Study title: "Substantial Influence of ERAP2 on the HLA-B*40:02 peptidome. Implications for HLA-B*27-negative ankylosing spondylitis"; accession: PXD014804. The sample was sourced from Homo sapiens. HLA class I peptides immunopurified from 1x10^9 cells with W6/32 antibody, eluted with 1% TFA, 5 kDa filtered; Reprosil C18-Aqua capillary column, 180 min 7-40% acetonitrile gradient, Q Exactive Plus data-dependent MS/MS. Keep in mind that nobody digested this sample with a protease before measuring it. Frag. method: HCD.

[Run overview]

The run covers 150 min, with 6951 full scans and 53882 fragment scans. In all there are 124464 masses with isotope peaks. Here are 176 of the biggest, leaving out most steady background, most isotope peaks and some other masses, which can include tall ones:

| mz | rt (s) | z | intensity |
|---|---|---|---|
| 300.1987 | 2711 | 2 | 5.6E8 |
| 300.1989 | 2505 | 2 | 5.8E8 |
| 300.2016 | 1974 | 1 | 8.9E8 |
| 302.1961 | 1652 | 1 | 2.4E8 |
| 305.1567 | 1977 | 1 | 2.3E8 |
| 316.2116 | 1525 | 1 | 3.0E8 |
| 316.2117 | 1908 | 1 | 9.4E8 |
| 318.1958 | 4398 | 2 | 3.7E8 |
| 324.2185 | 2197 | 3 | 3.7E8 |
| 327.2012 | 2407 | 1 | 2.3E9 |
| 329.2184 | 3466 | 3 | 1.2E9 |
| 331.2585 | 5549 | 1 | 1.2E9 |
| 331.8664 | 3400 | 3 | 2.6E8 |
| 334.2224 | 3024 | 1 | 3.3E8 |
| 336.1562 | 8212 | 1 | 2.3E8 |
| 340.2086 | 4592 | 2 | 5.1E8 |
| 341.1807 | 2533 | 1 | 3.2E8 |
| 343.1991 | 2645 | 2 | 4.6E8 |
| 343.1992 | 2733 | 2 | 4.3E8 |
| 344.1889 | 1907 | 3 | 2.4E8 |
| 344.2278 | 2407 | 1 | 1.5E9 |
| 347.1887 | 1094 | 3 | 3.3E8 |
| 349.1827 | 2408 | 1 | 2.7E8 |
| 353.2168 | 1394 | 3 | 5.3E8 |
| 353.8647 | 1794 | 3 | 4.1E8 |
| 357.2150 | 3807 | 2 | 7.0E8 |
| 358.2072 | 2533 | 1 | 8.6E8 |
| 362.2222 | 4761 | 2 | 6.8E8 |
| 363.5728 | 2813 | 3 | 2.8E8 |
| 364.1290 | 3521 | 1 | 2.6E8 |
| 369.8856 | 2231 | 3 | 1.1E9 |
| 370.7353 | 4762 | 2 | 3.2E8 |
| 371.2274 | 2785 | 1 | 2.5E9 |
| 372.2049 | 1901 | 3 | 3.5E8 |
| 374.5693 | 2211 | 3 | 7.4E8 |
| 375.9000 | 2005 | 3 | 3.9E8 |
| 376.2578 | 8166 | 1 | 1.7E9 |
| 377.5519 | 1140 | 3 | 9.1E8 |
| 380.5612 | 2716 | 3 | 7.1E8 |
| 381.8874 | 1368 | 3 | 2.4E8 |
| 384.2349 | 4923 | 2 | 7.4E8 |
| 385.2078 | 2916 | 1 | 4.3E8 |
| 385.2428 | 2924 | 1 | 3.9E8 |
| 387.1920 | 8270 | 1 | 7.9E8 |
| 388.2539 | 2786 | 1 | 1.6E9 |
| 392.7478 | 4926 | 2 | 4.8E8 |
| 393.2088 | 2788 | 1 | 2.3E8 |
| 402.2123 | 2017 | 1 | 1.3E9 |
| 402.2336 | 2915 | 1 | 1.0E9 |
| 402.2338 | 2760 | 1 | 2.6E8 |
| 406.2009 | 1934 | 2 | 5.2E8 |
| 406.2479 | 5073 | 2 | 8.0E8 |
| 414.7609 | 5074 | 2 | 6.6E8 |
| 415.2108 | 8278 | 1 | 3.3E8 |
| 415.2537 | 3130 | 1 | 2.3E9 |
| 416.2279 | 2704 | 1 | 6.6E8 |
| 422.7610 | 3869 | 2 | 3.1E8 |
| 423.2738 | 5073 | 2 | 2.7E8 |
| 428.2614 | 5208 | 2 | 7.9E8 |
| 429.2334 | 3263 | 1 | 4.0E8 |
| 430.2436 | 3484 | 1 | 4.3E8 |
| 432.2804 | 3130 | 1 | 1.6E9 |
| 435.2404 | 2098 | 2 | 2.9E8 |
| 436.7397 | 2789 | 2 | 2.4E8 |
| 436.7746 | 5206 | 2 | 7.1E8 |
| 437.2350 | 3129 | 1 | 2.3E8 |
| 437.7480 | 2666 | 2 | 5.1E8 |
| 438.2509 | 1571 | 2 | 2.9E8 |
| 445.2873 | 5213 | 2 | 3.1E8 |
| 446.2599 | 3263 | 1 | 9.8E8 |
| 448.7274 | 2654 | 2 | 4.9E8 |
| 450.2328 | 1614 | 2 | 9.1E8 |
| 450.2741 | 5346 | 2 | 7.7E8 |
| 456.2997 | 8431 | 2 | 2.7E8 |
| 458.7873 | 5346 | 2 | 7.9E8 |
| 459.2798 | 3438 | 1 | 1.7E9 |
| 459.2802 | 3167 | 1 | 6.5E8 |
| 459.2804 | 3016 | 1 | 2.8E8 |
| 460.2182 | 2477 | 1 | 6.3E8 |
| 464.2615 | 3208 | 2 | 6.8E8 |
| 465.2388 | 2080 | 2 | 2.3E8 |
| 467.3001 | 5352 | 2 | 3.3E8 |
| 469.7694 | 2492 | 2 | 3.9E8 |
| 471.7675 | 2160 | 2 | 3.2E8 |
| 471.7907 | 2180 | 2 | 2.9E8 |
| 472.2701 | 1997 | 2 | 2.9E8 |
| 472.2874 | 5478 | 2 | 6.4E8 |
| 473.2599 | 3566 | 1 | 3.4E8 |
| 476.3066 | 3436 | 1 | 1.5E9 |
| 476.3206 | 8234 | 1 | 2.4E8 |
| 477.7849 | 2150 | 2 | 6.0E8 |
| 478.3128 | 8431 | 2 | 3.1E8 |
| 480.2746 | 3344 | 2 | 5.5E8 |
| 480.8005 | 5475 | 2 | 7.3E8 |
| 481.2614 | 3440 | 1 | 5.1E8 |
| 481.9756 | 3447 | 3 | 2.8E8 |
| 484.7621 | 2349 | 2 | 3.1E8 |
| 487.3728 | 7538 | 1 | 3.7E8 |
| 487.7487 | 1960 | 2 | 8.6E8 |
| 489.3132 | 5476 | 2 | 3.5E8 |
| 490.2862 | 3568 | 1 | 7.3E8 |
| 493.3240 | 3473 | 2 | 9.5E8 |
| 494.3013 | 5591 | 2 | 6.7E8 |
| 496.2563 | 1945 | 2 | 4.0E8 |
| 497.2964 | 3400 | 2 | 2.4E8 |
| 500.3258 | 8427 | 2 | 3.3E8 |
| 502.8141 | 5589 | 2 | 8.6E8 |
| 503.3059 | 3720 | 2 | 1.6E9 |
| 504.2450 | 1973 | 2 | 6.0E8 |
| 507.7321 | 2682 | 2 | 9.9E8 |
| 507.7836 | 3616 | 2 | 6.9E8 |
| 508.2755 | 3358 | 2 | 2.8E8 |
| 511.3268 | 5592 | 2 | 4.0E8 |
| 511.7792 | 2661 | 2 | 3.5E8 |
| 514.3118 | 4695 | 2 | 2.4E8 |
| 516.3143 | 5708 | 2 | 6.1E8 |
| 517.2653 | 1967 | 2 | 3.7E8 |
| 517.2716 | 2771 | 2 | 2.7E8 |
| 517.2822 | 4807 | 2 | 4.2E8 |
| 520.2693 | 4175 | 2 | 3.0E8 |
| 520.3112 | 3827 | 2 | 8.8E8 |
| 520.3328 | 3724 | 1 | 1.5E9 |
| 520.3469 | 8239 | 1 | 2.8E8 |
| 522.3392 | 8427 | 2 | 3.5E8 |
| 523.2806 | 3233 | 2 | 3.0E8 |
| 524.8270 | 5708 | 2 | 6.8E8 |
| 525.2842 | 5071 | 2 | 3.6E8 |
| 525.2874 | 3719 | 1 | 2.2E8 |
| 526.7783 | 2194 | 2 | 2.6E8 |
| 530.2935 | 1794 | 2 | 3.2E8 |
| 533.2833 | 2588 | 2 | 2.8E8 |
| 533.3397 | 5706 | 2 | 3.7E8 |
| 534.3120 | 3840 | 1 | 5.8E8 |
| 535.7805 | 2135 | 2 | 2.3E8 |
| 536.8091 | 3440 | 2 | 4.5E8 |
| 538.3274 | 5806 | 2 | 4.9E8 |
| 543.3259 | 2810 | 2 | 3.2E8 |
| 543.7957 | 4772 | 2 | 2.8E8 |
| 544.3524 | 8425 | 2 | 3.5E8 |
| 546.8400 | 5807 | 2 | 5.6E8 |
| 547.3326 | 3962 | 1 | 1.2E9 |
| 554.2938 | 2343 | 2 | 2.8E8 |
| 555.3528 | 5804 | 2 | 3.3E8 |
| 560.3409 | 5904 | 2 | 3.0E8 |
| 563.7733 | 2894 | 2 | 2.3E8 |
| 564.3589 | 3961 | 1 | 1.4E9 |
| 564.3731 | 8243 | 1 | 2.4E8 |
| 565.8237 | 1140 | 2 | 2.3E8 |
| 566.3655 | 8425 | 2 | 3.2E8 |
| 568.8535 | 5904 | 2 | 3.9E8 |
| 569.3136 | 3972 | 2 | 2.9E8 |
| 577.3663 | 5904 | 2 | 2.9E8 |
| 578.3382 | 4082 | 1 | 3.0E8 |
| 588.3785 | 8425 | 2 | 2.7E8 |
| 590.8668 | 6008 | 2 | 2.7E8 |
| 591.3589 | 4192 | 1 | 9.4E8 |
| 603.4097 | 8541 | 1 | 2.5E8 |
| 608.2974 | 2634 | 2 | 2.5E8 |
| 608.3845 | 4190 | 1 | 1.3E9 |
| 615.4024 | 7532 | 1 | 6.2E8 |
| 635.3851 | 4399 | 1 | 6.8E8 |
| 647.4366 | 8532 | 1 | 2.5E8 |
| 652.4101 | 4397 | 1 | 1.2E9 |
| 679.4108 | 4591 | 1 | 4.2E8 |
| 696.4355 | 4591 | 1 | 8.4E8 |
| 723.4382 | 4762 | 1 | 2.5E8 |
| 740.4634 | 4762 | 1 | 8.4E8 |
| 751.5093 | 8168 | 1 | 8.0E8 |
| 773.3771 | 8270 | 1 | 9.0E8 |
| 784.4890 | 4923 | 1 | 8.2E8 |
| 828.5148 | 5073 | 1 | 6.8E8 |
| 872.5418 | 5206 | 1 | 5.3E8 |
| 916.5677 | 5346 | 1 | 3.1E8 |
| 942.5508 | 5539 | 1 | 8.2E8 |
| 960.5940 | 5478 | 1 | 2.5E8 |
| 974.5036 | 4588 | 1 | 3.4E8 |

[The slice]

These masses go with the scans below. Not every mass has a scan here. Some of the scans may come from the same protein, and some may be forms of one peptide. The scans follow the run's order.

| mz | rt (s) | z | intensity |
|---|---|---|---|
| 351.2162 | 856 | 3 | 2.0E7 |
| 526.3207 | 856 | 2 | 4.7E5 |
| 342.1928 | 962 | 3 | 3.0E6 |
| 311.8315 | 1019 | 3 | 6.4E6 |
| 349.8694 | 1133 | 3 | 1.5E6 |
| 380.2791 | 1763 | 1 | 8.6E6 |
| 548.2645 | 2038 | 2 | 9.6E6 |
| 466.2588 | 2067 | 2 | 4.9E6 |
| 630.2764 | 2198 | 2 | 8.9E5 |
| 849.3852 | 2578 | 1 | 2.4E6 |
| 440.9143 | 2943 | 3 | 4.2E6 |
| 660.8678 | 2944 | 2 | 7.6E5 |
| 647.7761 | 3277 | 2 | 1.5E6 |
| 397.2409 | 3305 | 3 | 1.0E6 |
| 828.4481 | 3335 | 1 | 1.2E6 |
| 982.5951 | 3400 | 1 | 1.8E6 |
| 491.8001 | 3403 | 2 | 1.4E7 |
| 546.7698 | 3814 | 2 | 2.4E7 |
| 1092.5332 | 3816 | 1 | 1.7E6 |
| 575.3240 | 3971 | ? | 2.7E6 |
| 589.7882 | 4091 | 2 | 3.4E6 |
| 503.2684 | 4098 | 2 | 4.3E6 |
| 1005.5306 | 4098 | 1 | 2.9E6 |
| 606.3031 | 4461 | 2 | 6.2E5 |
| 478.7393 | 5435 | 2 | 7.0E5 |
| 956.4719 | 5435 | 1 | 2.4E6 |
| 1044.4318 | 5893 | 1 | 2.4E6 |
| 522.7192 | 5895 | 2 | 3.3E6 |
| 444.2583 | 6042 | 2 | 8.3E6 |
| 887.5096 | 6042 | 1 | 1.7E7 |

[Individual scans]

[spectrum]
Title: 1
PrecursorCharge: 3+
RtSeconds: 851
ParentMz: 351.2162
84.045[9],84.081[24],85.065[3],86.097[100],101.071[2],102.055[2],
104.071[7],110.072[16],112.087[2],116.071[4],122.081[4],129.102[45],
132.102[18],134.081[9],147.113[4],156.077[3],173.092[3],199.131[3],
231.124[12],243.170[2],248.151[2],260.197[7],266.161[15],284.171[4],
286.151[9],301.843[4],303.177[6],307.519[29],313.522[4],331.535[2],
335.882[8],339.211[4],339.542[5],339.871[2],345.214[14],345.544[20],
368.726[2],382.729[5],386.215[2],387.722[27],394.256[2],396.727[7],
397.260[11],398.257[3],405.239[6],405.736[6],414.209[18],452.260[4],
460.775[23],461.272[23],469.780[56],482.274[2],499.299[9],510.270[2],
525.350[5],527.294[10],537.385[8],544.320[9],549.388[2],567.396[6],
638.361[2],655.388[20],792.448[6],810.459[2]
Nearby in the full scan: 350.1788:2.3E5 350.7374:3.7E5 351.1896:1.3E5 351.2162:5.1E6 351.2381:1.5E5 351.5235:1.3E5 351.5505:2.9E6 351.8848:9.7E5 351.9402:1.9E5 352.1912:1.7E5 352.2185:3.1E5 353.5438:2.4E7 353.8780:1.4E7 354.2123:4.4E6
Sequence: REQLKHKL [99%]
Source protein: Myc proto-oncogene protein (MYC, P01106)
Annotation:
132.102 y1 +L
260.197 y2 +K
397.260 y3 +H
199.131 y3++
525.350 y4 +K
286.151 b2 +RE
414.209 b3 +Q
527.294 b4 +L
655.388 b5 +K
792.448 b6 +H
396.727 b6++
460.775 b7++ +K
243.170 y2-NH3
510.270 b4-NH3
638.361 b5-NH3
387.722 b6-H2O++
452.260 b7-NH3++
386.215 a3
499.299 a4
345.214 precursor-H2O+++
345.544 precursor-NH3+++
266.161 internal-KH
394.256 internal-KHK
84.045 E-H2O immonium
84.081 K-NH3 immonium
86.097 L/I immonium
101.071 Q immonium
102.055 E immonium
110.072 H immonium
112.087 R-NH3 immonium
461.272 b7++ iso1

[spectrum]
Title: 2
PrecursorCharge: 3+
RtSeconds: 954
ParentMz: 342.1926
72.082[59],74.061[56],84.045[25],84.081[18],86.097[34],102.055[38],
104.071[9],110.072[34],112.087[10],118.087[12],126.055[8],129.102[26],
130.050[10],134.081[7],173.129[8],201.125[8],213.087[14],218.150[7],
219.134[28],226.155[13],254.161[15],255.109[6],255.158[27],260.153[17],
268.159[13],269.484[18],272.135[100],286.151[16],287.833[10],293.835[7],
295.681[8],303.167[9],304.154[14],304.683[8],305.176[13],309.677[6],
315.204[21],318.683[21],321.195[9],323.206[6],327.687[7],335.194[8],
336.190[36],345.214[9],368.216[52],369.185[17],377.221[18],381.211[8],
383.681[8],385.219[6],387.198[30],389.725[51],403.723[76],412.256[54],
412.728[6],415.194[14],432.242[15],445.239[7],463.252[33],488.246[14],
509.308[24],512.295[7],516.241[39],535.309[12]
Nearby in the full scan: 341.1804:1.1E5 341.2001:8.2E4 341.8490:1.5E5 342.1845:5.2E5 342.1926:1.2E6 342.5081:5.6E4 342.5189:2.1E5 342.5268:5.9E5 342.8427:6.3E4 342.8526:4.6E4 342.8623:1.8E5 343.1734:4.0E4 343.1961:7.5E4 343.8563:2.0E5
Sequence: RDVRAAHTV [99%]
Source protein: Breast carcinoma-amplified sequence 4 (BCAS4, Q8TDM0)
Annotation:
118.087 y1 +V
219.134 y2 +T
327.687 y6++
377.221 y7++ +V
272.135 b2 +RD
335.194 b6++
403.723 b7++ +H
201.125 y2-H2O
318.683 y6-H2O++
368.216 y7-H2O++
255.109 b2-NH3
445.239 b8-H2O++
336.190 precursor-H2O+++
72.082 V immonium
74.061 T immonium
110.072 H immonium
112.087 R-NH3 immonium
Apparently also in the isolation window: RETEPPPKA, 3+, precursor 342.18. Ions: y2 218.150, b2 286.151, y3 315.204, b3 387.198, y4 412.256, y5 509.308, b4 516.241

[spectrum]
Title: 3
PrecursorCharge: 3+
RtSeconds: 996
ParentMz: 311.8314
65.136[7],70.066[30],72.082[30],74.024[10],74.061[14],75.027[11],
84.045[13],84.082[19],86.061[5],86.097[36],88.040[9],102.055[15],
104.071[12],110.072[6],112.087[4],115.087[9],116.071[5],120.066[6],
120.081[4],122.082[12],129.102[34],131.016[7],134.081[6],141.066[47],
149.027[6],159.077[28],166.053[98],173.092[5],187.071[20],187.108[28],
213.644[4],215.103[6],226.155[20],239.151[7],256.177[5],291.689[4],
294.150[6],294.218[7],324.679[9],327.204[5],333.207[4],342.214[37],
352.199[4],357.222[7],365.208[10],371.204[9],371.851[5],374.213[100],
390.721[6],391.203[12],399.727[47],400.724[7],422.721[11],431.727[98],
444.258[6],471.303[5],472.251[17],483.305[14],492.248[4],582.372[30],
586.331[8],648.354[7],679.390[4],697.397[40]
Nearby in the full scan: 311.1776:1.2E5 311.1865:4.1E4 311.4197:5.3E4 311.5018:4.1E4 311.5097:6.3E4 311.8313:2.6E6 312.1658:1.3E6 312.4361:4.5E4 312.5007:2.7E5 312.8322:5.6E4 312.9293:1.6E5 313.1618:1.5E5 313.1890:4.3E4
Sequence: ADVRTPKM[Oxidation] [99%]
Source protein: Ferroptosis suppressor protein 1 (AIFM2, Q9BRQ8)
Annotation:
166.053 y1 +M[Oxidation]
294.150 y2 +K
391.203 y3 +P
492.248 y4 +T
648.354 y5 +R
324.679 y5++
374.213 y6++ +V
431.727 y7++ +D
187.071 b2 +AD
102.055 y1-CH4SO
327.204 y3-CH4SO
342.214 y6-CH4SO++
365.208 y6-H2O++
399.727 y7-CH4SO++
422.721 y7-H2O++
159.077 a2
187.108 internal-DV-CO
215.103 internal-DV
226.155 internal-PK
256.177 internal-VR
357.222 internal-VRT
371.204 internal-DVR
472.251 internal-DVRT
483.305 internal-RTPK
70.066 P immonium
72.082 V immonium
74.061 T immonium
84.082 K-NH3 immonium
88.040 D immonium
112.087 R-NH3 immonium

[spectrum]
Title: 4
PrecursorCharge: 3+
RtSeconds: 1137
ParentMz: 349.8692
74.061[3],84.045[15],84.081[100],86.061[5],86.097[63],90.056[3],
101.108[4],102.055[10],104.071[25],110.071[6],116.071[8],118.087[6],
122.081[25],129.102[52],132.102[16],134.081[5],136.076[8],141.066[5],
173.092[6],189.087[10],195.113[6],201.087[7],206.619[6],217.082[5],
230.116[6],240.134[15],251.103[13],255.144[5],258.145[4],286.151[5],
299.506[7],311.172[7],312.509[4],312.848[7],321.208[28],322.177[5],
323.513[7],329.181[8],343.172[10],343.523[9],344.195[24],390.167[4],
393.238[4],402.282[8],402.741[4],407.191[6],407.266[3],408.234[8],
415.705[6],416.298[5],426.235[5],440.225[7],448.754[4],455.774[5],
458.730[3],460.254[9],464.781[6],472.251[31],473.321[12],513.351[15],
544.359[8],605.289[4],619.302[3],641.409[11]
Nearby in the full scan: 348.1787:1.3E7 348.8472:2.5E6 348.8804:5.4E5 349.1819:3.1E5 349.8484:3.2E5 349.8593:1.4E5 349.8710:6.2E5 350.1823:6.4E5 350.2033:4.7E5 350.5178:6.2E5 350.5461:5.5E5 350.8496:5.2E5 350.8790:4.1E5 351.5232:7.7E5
Sequence: KDYPAAKRV [99%]
Source protein: Myc proto-oncogene protein (MYC, P01106)
Annotation:
118.087 y1 +V
402.282 y3 +KR
473.321 y4 +A
544.359 y5 +A
641.409 y6 +P
321.208 y6++
402.741 y7++ +Y
460.254 y8++ +D
407.191 b3 +KDY
390.167 b3-NH3
101.108 a1
344.195 precursor-NH3+++
84.081 K-NH3 immonium
136.076 Y immonium
Apparently also in the isolation window: GERPPPKRL, 3+, precursor 350.54. Ions: y1 132.102, b3 343.172, y3 416.298, b4 440.225, y4 513.351

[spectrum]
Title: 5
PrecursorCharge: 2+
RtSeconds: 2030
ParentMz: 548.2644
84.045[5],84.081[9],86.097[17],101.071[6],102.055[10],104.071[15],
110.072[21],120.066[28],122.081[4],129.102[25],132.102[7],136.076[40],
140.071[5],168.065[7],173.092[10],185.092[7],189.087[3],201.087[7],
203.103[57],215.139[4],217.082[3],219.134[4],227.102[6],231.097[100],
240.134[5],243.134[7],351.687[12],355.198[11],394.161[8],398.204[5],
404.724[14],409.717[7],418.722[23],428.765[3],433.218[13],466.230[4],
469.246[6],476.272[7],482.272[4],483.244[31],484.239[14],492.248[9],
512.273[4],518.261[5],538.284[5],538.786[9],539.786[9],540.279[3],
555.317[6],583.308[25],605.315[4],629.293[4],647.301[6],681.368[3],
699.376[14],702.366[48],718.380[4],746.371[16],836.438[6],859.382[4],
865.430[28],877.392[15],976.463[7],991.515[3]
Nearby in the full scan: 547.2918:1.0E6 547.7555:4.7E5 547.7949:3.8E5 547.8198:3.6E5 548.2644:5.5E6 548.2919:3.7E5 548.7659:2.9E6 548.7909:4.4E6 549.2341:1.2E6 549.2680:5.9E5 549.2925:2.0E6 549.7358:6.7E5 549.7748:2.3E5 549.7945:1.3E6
Sequence: TEYPEKEVT [99%]
Source protein: Ferroptosis suppressor protein 1 (AIFM2, Q9BRQ8)
Annotation:
120.066 y1 +T
219.134 y2 +V
476.272 y4 +KE
605.315 y5 +E
702.366 y6 +P
351.687 y6++
865.430 y7 +Y
433.218 y7++
231.097 b2 +TE
394.161 b3 +Y
877.392 b7
976.463 b8 +V
102.055 y1-H2O
859.382 b7-H2O
203.103 a2
227.102 internal-PE
355.198 internal-PEK
484.239 internal-PEKE
518.261 internal-YPEK
583.308 internal-PEKEV
84.045 E-H2O immonium
84.081 K-NH3 immonium
136.076 Y immonium

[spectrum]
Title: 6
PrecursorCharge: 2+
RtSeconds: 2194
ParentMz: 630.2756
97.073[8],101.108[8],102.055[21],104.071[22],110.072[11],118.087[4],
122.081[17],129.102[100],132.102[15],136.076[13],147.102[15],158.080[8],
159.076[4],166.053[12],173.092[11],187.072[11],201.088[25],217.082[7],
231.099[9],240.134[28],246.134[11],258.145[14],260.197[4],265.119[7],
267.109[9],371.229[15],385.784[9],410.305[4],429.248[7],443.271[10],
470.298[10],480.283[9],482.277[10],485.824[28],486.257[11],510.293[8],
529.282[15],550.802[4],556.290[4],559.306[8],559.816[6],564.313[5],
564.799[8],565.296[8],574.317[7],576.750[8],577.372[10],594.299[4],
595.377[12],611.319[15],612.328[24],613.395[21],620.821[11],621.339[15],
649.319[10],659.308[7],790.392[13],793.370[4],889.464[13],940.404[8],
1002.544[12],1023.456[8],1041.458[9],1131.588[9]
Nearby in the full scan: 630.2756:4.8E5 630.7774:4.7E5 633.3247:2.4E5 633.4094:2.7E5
Sequence: KELDYGSM[Oxidation]TEA [99%]
Source protein: Serine/threonine-protein kinase Nek2 (NEK2, P51955)
Annotation:
258.145 b2 +KE
371.229 b3 +L
486.257 b4 +D
649.319 b5 +Y
793.370 b7 +GS
940.404 b8 +M[Oxidation]
1041.458 b9 +T
201.088 y2-H2O
240.134 b2-H2O
576.750 b10-H2O++
101.108 a1
102.055 E immonium
136.076 Y immonium
Apparently also in the isolation window: KEIVTDKQDAL, 2+, precursor 630.34. Ions: y1 132.102, b4 470.298, y5 574.317, y7 790.392, y8 889.464, y9 1002.544, y10 1131.588

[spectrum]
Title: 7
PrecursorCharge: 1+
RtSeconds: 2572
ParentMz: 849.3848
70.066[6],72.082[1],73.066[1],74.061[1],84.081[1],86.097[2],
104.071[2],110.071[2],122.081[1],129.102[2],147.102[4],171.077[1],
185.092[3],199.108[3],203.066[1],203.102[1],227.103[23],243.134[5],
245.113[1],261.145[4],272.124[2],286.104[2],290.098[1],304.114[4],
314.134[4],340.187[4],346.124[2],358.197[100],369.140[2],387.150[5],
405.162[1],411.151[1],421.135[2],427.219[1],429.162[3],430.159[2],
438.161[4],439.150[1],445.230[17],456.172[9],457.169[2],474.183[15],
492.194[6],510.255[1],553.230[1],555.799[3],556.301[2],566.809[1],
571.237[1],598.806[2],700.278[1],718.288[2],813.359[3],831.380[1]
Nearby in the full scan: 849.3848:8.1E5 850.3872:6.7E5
Sequence: SDTTSPEL [99%]
Source protein: Paired amphipathic helix protein Sin3a (SIN3A, Q96ST3)
Annotation:
261.145 y2 +EL
358.197 y3 +P
445.230 y4 +S
203.066 b2 +SD
304.114 b3 +T
405.162 b4 +T
492.194 b5 +S
718.288 b7 +PE
243.134 y2-H2O
340.187 y3-H2O
427.219 y4-H2O
387.150 b4-H2O
474.183 b5-H2O
571.237 b6-H2O
700.278 b7-H2O
831.380 precursor-H2O
185.092 internal-SP
199.108 internal-PE-CO
203.102 internal-TT
227.103 internal-PE
314.134 internal-SPE
70.066 P immonium
74.061 T immonium
86.097 L/I immonium

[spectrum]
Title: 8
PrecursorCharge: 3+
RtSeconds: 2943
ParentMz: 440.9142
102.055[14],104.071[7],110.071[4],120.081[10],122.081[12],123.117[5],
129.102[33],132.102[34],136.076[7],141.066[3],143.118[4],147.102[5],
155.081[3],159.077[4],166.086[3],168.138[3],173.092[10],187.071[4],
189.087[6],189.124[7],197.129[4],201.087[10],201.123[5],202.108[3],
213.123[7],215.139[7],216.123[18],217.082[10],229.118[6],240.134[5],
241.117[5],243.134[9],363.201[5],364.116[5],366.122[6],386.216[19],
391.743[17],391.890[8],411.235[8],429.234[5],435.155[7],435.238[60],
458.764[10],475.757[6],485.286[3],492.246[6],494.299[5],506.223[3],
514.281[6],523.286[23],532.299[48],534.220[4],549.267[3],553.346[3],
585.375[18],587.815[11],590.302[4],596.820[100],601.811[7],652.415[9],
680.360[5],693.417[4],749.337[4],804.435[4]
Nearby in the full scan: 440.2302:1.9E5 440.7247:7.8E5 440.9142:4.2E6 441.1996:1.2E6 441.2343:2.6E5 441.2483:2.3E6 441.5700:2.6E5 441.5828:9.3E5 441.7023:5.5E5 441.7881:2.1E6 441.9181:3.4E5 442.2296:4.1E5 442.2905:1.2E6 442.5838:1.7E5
Sequence: KELETLRERF [98%]
Source protein: Formin-like protein 1 (FMNL1, O95466)
Annotation:
166.086 y1 +F
411.235 y6++
475.757 y7++ +E
532.299 y8++ +L
596.820 y9++ +E
590.302 y4-NH3
804.435 y6-NH3
587.815 y9-H2O++
240.134 b2-H2O
241.117 b2-NH3
435.238 precursor-NH3+++
197.129 internal-TL-H2O
215.139 internal-TL
243.134 internal-EL
102.055 E immonium
120.081 F immonium

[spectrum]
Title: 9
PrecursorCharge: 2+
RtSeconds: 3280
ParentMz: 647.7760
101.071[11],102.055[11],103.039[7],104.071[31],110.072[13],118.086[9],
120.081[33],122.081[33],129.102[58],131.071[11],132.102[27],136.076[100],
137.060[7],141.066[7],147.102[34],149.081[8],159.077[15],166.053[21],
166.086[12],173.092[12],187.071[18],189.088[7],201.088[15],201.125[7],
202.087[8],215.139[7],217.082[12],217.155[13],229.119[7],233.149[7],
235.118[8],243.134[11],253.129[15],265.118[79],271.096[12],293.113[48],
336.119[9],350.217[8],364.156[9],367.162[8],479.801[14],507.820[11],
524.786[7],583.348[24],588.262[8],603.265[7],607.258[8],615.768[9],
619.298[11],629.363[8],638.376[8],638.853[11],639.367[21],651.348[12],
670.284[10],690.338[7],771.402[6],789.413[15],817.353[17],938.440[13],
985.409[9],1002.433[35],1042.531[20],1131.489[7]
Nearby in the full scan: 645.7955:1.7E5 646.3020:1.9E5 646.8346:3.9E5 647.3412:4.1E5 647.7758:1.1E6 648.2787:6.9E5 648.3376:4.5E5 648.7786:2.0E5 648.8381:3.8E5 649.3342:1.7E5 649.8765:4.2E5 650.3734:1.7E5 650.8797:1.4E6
Sequence: YEGQFKDNM[Oxidation]F [99%]
Source protein: MORN repeat-containing protein 2 (MORN2, Q502X0)
Annotation:
166.086 y1 +F
670.284 y5
817.353 y6 +F
1002.433 y8 +GQ
293.113 b2 +YE
938.440 y8-CH4SO
985.409 y8-NH3
265.118 a2
101.071 Q immonium
102.055 E immonium
120.081 F immonium
136.076 Y immonium

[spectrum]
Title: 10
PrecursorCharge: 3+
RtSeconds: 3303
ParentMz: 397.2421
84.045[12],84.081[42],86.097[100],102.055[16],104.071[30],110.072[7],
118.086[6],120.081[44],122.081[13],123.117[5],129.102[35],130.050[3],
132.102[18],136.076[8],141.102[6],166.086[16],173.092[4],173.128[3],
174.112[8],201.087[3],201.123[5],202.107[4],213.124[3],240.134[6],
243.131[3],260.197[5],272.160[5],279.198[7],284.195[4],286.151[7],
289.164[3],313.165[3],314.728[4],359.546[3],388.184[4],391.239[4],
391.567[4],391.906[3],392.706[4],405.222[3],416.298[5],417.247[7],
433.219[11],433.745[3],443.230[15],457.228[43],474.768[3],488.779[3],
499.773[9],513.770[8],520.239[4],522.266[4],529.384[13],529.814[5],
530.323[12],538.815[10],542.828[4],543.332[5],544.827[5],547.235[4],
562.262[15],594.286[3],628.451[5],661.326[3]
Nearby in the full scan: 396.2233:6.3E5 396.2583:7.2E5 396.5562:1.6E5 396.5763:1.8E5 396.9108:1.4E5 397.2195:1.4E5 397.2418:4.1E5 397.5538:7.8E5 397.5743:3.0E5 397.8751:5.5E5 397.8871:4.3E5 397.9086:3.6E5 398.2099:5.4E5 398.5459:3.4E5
Sequence: REFEVLRKL [99%]
Source protein: Inhibitor of nuclear factor kappa-B kinase subunit epsilon (IKBKE, Q14164)
Annotation:
132.102 y1 +L
260.197 y2 +K
416.298 y3 +R
529.384 y4 +L
628.451 y5 +V
314.728 y5++
286.151 b2 +RE
433.219 b3 +F
562.262 b4 +E
661.326 b5 +V
529.814 b8++ +LRK
405.222 a3
391.239 precursor-H2O+++
391.567 precursor-NH3+++
84.045 E-H2O immonium
84.081 K-NH3 immonium
86.097 L/I immonium
102.055 E immonium
120.081 F immonium

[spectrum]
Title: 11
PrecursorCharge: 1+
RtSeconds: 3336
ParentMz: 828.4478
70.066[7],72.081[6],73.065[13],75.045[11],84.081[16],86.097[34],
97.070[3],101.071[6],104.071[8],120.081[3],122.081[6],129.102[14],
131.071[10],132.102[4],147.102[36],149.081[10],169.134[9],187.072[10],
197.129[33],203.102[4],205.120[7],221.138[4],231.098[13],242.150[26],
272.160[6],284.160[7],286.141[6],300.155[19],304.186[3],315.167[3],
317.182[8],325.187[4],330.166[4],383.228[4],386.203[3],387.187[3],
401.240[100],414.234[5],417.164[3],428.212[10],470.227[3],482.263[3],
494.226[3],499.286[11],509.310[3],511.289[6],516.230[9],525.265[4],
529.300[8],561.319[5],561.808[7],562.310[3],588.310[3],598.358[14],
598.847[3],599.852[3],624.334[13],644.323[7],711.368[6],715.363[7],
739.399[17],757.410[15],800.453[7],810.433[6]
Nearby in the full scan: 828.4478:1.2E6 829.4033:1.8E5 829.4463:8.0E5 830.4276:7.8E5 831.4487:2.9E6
Sequence: GEIQPVSV [99%]
Source protein: 10 kDa heat shock protein, mitochondrial (HSPE1, P61604)
Annotation:
205.120 y2 +SV
304.186 y3 +V
401.240 y4 +P
529.300 y5 +Q
187.072 b2 +GE
300.155 b3 +I
428.212 b4 +Q
525.265 b5 +P
624.334 b6 +V
711.368 b7 +S
383.228 y4-H2O
511.289 y5-H2O
272.160 a3
810.433 precursor-H2O
284.160 internal-PVS
325.187 internal-QPV
70.066 P immonium
72.081 V immonium
86.097 L/I immonium
101.071 Q immonium

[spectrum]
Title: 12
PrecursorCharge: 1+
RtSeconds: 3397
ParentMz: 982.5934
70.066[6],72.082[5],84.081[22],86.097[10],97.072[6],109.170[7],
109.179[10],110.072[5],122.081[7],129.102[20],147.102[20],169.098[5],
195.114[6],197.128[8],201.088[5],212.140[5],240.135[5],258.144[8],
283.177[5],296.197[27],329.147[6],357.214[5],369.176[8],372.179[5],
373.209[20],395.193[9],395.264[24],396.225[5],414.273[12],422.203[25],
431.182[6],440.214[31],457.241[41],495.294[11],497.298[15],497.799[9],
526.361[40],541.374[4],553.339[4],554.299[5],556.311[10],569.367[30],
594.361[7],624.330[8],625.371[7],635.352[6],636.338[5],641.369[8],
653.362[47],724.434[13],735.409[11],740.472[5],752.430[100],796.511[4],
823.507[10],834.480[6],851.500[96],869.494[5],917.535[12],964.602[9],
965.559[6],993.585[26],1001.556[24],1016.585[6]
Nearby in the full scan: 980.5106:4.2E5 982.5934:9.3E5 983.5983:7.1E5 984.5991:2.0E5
Sequence: KEAQPVVVI [99%]
Source protein: Cytoplasmic tRNA 2-thiolation protein 2 (CTU2, Q2VPK5)
Annotation:
526.361 y5
258.144 b2 +KE
457.241 b4 +AQ
653.362 b6 +PV
752.430 b7 +V
851.500 b8 +V
440.214 b4-NH3
635.352 b6-H2O
636.338 b6-NH3
735.409 b7-NH3
834.480 b8-NH3
625.371 a6
724.434 a7
823.507 a8
965.559 precursor-NH3
197.128 internal-PV
201.088 internal-EA
296.197 internal-PVV
329.147 internal-EAQ
395.264 internal-PVVV
396.225 internal-AQPV
70.066 P immonium
72.082 V immonium
84.081 K-NH3 immonium
86.097 L/I immonium

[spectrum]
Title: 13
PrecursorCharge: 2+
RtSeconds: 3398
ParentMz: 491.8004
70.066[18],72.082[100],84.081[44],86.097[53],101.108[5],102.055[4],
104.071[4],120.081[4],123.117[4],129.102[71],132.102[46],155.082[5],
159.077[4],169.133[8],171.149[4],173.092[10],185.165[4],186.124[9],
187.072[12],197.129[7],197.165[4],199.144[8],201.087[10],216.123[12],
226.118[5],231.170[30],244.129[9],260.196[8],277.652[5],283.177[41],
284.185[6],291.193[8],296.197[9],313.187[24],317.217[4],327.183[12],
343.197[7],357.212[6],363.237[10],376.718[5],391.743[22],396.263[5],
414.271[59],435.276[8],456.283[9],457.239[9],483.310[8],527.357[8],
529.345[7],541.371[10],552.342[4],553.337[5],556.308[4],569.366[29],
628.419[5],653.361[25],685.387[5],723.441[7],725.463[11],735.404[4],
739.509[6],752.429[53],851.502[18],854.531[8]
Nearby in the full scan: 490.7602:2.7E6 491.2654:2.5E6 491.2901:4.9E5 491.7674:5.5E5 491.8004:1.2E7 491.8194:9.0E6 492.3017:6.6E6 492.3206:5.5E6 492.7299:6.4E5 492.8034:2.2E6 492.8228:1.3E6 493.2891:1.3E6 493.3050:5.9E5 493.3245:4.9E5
The same neutral mass as scan 12, at another charge and at about the same time. Recurring here: scan 12's b4, b6, b7 and b8.
Sequence: KEAQPVVVI [95%]
Source protein: Cytoplasmic tRNA 2-thiolation protein 2 (CTU2, Q2VPK5)
Annotation:
132.102 y1 +I
231.170 y2 +V
725.463 y7
457.239 b4
277.652 b5++ +P
653.361 b6 +V
327.183 b6++
752.429 b7 +V
376.718 b7++
851.502 b8 +V
735.404 b7-NH3
101.108 a1
169.133 internal-PV-CO
171.149 internal-VV-CO
173.092 internal-EA-CO
197.129 internal-PV
199.144 internal-VV
201.087 internal-EA
226.118 internal-QP
296.197 internal-PVV
70.066 P immonium
72.082 V immonium
84.081 K-NH3 immonium
86.097 L/I immonium
102.055 E immonium
Apparently also in the isolation window: KDVLIPGKL, 2+, precursor 491.82. Ions: b2 244.129, y2 260.196, y3 317.217, b3 343.197, y4 414.271, b4 456.283, y5 527.357, b5 569.366, b7 723.441, y7 739.509, y8 854.531

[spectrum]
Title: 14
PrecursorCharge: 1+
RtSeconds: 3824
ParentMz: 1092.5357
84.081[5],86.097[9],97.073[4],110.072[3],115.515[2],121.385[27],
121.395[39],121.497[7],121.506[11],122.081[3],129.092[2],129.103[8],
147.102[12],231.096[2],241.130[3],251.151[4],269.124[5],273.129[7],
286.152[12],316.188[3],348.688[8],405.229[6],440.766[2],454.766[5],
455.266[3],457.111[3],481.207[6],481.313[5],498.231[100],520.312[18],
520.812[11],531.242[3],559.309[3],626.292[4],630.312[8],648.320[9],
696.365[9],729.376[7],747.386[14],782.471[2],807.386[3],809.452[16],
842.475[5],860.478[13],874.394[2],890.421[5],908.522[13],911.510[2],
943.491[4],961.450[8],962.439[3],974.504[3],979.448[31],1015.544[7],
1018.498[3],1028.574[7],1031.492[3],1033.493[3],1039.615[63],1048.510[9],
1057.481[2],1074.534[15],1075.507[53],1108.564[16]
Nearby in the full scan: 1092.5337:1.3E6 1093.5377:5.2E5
Sequence: REPDQTFSL [99%]
Source protein: PITH domain-containing protein 1 (PITHD1, Q9GZP4)
Annotation:
807.386 y7
286.152 b2 +RE
498.231 b4 +PD
626.292 b5 +Q
874.394 b7 +TF
961.450 b8 +S
481.207 b4-NH3
1074.534 precursor-H2O
1075.507 precursor-NH3
86.097 L/I immonium

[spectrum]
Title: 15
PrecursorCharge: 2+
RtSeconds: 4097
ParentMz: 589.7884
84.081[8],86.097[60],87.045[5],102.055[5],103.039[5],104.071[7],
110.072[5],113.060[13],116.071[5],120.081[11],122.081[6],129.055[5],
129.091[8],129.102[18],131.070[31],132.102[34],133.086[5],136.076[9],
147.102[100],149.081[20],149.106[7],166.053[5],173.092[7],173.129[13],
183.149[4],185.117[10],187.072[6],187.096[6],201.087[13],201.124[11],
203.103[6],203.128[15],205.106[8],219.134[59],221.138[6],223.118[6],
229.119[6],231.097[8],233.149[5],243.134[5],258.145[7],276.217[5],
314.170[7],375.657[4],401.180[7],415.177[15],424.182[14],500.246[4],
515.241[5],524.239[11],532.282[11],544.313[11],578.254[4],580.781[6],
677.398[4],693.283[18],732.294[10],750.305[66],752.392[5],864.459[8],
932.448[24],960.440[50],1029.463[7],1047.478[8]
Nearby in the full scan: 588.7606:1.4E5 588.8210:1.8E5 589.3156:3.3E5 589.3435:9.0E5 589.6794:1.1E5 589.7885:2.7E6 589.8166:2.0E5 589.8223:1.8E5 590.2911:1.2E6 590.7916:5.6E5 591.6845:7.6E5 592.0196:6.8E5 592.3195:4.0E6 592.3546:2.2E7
Sequence: REYEDGPLSL [99%]
Source protein: Transcription factor E2F7 (E2F7, Q96AV8)
Annotation:
132.102 y1 +L
219.134 y2 +S
578.254 b4
693.283 b5 +D
750.305 b6 +G
375.657 b6++
424.182 b7++ +P
960.440 b8 +L
1047.478 b9 +S
524.239 b9++
201.124 y2-H2O
732.294 b6-H2O
415.177 b7-H2O++
1029.463 b9-H2O
515.241 b9-H2O++
932.448 a8
580.781 precursor-H2O++
86.097 L/I immonium
102.055 E immonium
136.076 Y immonium

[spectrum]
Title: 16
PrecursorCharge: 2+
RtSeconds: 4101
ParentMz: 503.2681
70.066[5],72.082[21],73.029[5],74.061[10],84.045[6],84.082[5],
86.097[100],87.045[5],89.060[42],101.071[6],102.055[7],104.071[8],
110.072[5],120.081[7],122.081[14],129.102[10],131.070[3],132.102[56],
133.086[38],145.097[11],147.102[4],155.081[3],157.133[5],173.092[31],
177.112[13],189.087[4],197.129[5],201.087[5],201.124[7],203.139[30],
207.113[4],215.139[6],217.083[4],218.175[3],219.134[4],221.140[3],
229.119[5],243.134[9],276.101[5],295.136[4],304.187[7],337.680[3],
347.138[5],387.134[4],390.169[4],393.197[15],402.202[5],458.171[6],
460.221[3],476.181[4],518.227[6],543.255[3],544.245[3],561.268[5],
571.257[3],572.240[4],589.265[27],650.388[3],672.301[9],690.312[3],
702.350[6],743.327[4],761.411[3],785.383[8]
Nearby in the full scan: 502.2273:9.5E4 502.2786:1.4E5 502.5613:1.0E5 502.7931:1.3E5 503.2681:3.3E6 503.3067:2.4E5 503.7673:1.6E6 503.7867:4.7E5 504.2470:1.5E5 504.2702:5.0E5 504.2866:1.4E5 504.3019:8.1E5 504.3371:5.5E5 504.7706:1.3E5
Sequence: IEM[Oxidation]QAITAL [99%]
Source protein: GTP-binding protein 4 (GTPBP4, Q9BZE4)
Annotation:
132.102 y1 +L
203.139 y2 +A
304.187 y3 +T
243.134 b2 +IE
390.169 b3 +M[Oxidation]
518.227 b4 +Q
589.265 b5 +A
702.350 b6 +I
571.257 b5-H2O
572.240 b5-NH3
785.383 b7-H2O
215.139 a2
561.268 a5
145.097 internal-TA-CO
155.081 internal-TA-H2O
173.092 internal-TA
276.101 internal-M[Oxidation]Q
347.138 internal-M[Oxidation]QA
460.221 internal-M[Oxidation]QAI
476.181 internal-EM[Oxidation]QA
74.061 T immonium
84.045 E-H2O immonium
86.097 L/I immonium
101.071 Q immonium
102.055 E immonium

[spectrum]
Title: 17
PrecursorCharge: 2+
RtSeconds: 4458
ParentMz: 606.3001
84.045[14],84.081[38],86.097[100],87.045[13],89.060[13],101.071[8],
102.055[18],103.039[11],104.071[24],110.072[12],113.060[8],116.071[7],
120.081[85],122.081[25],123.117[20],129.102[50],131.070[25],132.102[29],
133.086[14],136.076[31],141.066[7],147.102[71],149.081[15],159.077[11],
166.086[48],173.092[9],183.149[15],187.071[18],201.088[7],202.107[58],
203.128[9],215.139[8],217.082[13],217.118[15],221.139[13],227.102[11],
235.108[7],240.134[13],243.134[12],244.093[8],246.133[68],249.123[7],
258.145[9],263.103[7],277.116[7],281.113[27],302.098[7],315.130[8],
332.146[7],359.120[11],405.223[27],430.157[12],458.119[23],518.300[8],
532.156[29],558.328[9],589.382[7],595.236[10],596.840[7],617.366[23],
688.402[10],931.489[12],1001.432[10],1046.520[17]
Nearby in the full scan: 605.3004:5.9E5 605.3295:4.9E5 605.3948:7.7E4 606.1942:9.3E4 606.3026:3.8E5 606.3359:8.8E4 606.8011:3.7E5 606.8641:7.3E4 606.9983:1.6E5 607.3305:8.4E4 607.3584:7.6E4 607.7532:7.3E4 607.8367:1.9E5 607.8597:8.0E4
Sequence: KEFLVAGGEDF [99%]
Source protein: Serine-threonine kinase receptor-associated protein (STRAP, Q9Y3F4)
Annotation:
166.086 y1 +F
281.113 y2 +D
595.236 y6
258.145 b2 +KE
518.300 b4 +FL
617.366 b5 +V
688.402 b6 +A
931.489 b9 +GGE
1046.520 b10 +D
263.103 y2-H2O
240.134 b2-H2O
244.093 internal-GGE
302.098 internal-GED
315.130 internal-AGGE
359.120 internal-GGED
84.045 E-H2O immonium
84.081 K-NH3 immonium
86.097 L/I immonium
102.055 E immonium
120.081 F immonium

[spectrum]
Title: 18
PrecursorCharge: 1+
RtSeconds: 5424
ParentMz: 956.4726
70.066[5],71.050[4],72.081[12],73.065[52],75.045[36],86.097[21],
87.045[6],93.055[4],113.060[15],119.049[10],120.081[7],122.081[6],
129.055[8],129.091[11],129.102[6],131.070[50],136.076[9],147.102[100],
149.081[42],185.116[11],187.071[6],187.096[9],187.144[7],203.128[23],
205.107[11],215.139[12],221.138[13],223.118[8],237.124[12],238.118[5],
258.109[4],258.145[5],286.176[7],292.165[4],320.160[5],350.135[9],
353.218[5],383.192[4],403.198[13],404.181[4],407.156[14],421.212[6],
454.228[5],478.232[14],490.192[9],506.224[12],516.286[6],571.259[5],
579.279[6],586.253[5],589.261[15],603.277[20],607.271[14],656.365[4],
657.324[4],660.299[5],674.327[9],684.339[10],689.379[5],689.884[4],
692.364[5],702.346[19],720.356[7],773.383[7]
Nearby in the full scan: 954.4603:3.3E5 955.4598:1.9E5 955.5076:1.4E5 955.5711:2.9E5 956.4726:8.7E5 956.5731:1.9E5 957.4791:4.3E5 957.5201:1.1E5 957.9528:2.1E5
Sequence: GEYGVTIAF [99%]
Source protein: Nucleoporin NUP188 (NUP188, Q5SRE5)
Annotation:
237.124 y2 +AF
187.071 b2 +GE
350.135 b3 +Y
407.156 b4 +G
506.224 b5 +V
607.271 b6 +T
720.356 b7 +I
589.261 b6-H2O
702.346 b7-H2O
773.383 b8-H2O
478.232 a5
579.279 a6
692.364 a7
258.145 internal-GVT
286.176 internal-TIA
320.160 internal-YGV
421.212 internal-YGVT
72.081 V immonium
86.097 L/I immonium
120.081 F immonium
136.076 Y immonium

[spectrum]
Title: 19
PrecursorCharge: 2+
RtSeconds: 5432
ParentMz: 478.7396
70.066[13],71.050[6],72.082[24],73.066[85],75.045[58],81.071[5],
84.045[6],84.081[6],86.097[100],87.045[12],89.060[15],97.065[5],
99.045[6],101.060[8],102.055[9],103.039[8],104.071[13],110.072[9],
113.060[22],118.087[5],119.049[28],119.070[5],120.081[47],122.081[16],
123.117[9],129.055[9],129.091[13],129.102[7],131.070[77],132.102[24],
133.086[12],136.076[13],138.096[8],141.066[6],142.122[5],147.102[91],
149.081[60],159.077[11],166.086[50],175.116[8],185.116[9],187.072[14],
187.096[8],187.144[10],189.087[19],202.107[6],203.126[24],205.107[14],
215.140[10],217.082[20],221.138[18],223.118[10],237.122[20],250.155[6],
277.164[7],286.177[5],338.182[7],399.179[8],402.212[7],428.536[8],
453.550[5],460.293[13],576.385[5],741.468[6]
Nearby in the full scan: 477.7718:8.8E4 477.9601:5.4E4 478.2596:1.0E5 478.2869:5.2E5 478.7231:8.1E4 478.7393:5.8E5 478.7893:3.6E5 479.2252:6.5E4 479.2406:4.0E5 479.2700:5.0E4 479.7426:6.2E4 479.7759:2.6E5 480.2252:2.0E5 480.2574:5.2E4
Sequence: GEYGVTIAF [85%]
Source protein: Nucleoporin NUP188 (NUP188, Q5SRE5)
Annotation:
166.086 y1 +F
237.122 y2 +A
187.072 b2 +GE
159.077 a2
286.177 internal-TIA
72.082 V immonium
84.045 E-H2O immonium
86.097 L/I immonium
102.055 E immonium
120.081 F immonium
136.076 Y immonium

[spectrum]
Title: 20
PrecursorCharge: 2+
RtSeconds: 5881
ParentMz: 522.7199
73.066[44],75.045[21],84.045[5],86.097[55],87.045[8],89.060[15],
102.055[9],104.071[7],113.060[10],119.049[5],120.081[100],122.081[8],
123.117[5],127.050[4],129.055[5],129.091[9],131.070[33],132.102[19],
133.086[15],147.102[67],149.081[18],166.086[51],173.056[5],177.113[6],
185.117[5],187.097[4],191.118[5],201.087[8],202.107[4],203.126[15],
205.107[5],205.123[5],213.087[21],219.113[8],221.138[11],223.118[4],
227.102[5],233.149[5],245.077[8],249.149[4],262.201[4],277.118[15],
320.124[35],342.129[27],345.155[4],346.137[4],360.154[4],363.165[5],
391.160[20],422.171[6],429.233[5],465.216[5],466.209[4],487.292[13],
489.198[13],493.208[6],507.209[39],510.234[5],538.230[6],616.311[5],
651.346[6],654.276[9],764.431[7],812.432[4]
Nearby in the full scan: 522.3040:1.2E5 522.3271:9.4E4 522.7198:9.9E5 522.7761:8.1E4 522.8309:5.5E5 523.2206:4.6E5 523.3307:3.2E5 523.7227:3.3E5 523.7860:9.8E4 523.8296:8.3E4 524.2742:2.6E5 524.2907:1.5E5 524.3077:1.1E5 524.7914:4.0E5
Sequence: GDFAFPDEF [99%]
Source protein: PDZ domain-containing protein GIPC1 (GIPC1, O14908) (or a close relative)
Annotation:
166.086 y1 +F
507.209 y4 +PDE
654.276 y5 +F
173.056 b2 +GD
320.124 b3 +F
391.160 b4 +A
538.230 b5 +F
277.118 y2-H2O
489.198 y4-H2O
363.165 a4
510.234 a5
342.129 internal-PDE
360.154 internal-FPD
84.045 E-H2O immonium
102.055 E immonium
120.081 F immonium

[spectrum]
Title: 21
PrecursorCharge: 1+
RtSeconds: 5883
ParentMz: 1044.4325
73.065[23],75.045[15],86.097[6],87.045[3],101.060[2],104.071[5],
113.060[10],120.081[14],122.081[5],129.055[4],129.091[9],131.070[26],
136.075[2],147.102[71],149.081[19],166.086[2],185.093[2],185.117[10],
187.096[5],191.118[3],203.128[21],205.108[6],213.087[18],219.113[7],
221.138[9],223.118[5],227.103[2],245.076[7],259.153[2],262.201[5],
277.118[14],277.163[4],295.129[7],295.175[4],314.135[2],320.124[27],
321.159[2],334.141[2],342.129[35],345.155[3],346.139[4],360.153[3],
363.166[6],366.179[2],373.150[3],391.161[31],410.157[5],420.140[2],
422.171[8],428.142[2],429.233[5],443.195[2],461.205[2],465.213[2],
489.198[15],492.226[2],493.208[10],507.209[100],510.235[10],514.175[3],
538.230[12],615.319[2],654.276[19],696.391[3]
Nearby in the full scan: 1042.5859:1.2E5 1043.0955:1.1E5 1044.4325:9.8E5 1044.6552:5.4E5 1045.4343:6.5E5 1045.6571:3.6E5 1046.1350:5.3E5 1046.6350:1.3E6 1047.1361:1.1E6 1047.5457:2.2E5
Same neutral mass as scan 20, in a different charge state and at about the same time. Shared peaks include scan 20's b3, b4, b5, y1, y4 and y5.
Sequence: GDFAFPDEF [99%]
Source protein: PDZ domain-containing protein GIPC1 (GIPC1, O14908) (or a close relative)
Annotation:
166.086 y1 +F
295.129 y2 +E
410.157 y3 +D
507.209 y4 +P
654.276 y5 +F
320.124 b3 +GDF
391.161 b4 +A
538.230 b5 +F
277.118 y2-H2O
489.198 y4-H2O
373.150 b4-H2O
363.166 a4
510.235 a5
334.141 internal-DFA
342.129 internal-PDE
360.153 internal-FPD
366.179 internal-FAF
120.081 F immonium

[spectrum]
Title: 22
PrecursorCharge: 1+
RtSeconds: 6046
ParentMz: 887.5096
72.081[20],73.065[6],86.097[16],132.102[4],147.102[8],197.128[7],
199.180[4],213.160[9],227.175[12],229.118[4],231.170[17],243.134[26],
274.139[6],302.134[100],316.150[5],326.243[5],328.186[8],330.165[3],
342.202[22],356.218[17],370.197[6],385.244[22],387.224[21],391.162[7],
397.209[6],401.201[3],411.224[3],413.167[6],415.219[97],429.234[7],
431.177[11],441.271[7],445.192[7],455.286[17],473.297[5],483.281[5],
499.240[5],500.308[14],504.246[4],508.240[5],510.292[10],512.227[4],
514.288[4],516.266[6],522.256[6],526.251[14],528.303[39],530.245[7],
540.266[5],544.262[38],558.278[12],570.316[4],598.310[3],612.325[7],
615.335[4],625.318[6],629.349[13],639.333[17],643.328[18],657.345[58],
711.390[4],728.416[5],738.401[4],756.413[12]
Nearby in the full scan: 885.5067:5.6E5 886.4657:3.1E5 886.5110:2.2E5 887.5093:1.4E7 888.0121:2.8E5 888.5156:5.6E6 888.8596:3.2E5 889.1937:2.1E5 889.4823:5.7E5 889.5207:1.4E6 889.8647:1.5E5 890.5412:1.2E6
Sequence: SDVILEVL [99%]
Source protein: Guanine nucleotide-binding protein-like 3-like protein (GNL3L, Q9NVN8)
Annotation:
132.102 y1 +L
231.170 y2 +V
473.297 y4 +LE
302.134 b3 +SDV
415.219 b4 +I
528.303 b5 +L
657.345 b6 +E
756.413 b7 +V
213.160 y2-H2O
342.202 y3-H2O
455.286 y4-H2O
397.209 b4-H2O
510.292 b5-H2O
639.333 b6-H2O
738.401 b7-H2O
274.139 a3
387.224 a4
500.308 a5
629.349 a6
728.416 a7
199.180 internal-IL-CO
227.175 internal-IL
229.118 internal-EV
243.134 internal-LE
326.243 internal-VIL
328.186 internal-DVI
356.218 internal-ILE
441.271 internal-DVIL
72.081 V immonium
86.097 L/I immonium

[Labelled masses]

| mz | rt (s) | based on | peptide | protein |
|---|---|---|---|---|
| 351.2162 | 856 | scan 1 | REQLKHKL | MYC |
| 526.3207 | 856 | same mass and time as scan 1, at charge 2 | REQLKHKL | MYC |
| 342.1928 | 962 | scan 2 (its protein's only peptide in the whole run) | RDVRAAHTV | BCAS4 (rests on one peptide) |
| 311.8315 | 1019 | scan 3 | ADVRTPKM[Oxidation] | AIFM2 |
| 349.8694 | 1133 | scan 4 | KDYPAAKRV | MYC |
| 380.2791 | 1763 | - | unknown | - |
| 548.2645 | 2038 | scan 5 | TEYPEKEVT | AIFM2 |
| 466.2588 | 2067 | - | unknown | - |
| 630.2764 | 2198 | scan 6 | KELDYGSM[Oxidation]TEA | NEK2 |
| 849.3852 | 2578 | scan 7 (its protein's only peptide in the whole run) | SDTTSPEL | SIN3A (rests on one peptide) |
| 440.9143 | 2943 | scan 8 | KELETLRERF | FMNL1 |
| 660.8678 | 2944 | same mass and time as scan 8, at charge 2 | KELETLRERF | FMNL1 |
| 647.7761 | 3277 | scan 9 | YEGQFKDNM[Oxidation]F | MORN2 |
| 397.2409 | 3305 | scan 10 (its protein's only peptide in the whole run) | REFEVLRKL | IKBKE (rests on one peptide) |
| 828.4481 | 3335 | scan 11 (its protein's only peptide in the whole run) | GEIQPVSV | HSPE1 (rests on one peptide) |
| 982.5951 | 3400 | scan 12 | KEAQPVVVI | CTU2 |
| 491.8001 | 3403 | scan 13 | KEAQPVVVI | CTU2 |
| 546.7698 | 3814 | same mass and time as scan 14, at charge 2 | REPDQTFSL | PITHD1 |
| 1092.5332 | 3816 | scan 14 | REPDQTFSL | PITHD1 |
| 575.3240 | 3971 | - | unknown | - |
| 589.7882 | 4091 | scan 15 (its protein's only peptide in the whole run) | REYEDGPLSL | E2F7 (rests on one peptide) |
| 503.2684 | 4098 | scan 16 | IEM[Oxidation]QAITAL | GTPBP4 |
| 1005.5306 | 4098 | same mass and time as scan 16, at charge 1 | IEM[Oxidation]QAITAL | GTPBP4 |
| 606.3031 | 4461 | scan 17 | KEFLVAGGEDF | STRAP |
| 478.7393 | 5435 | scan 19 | GEYGVTIAF | NUP188 |
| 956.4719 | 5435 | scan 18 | GEYGVTIAF | NUP188 |
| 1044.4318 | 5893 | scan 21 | GDFAFPDEF | GIPC1 (or a close relative) |
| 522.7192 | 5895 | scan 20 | GDFAFPDEF | GIPC1 (or a close relative) |
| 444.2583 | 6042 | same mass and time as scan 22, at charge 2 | SDVILEVL | GNL3L |
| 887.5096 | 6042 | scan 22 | SDVILEVL | GNL3L |

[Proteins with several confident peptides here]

- Scans 1 and 4: 2 peptides of Myc proto-oncogene protein (MYC, P01106). These scans cover residues 332-340 and 439-446 of its 454 residues.
- Scans 3 and 5: 2 peptides of Ferroptosis suppressor protein 1 (AIFM2, Q9BRQ8). These scans cover residues 163-171 and 287-294 of its 373 residues.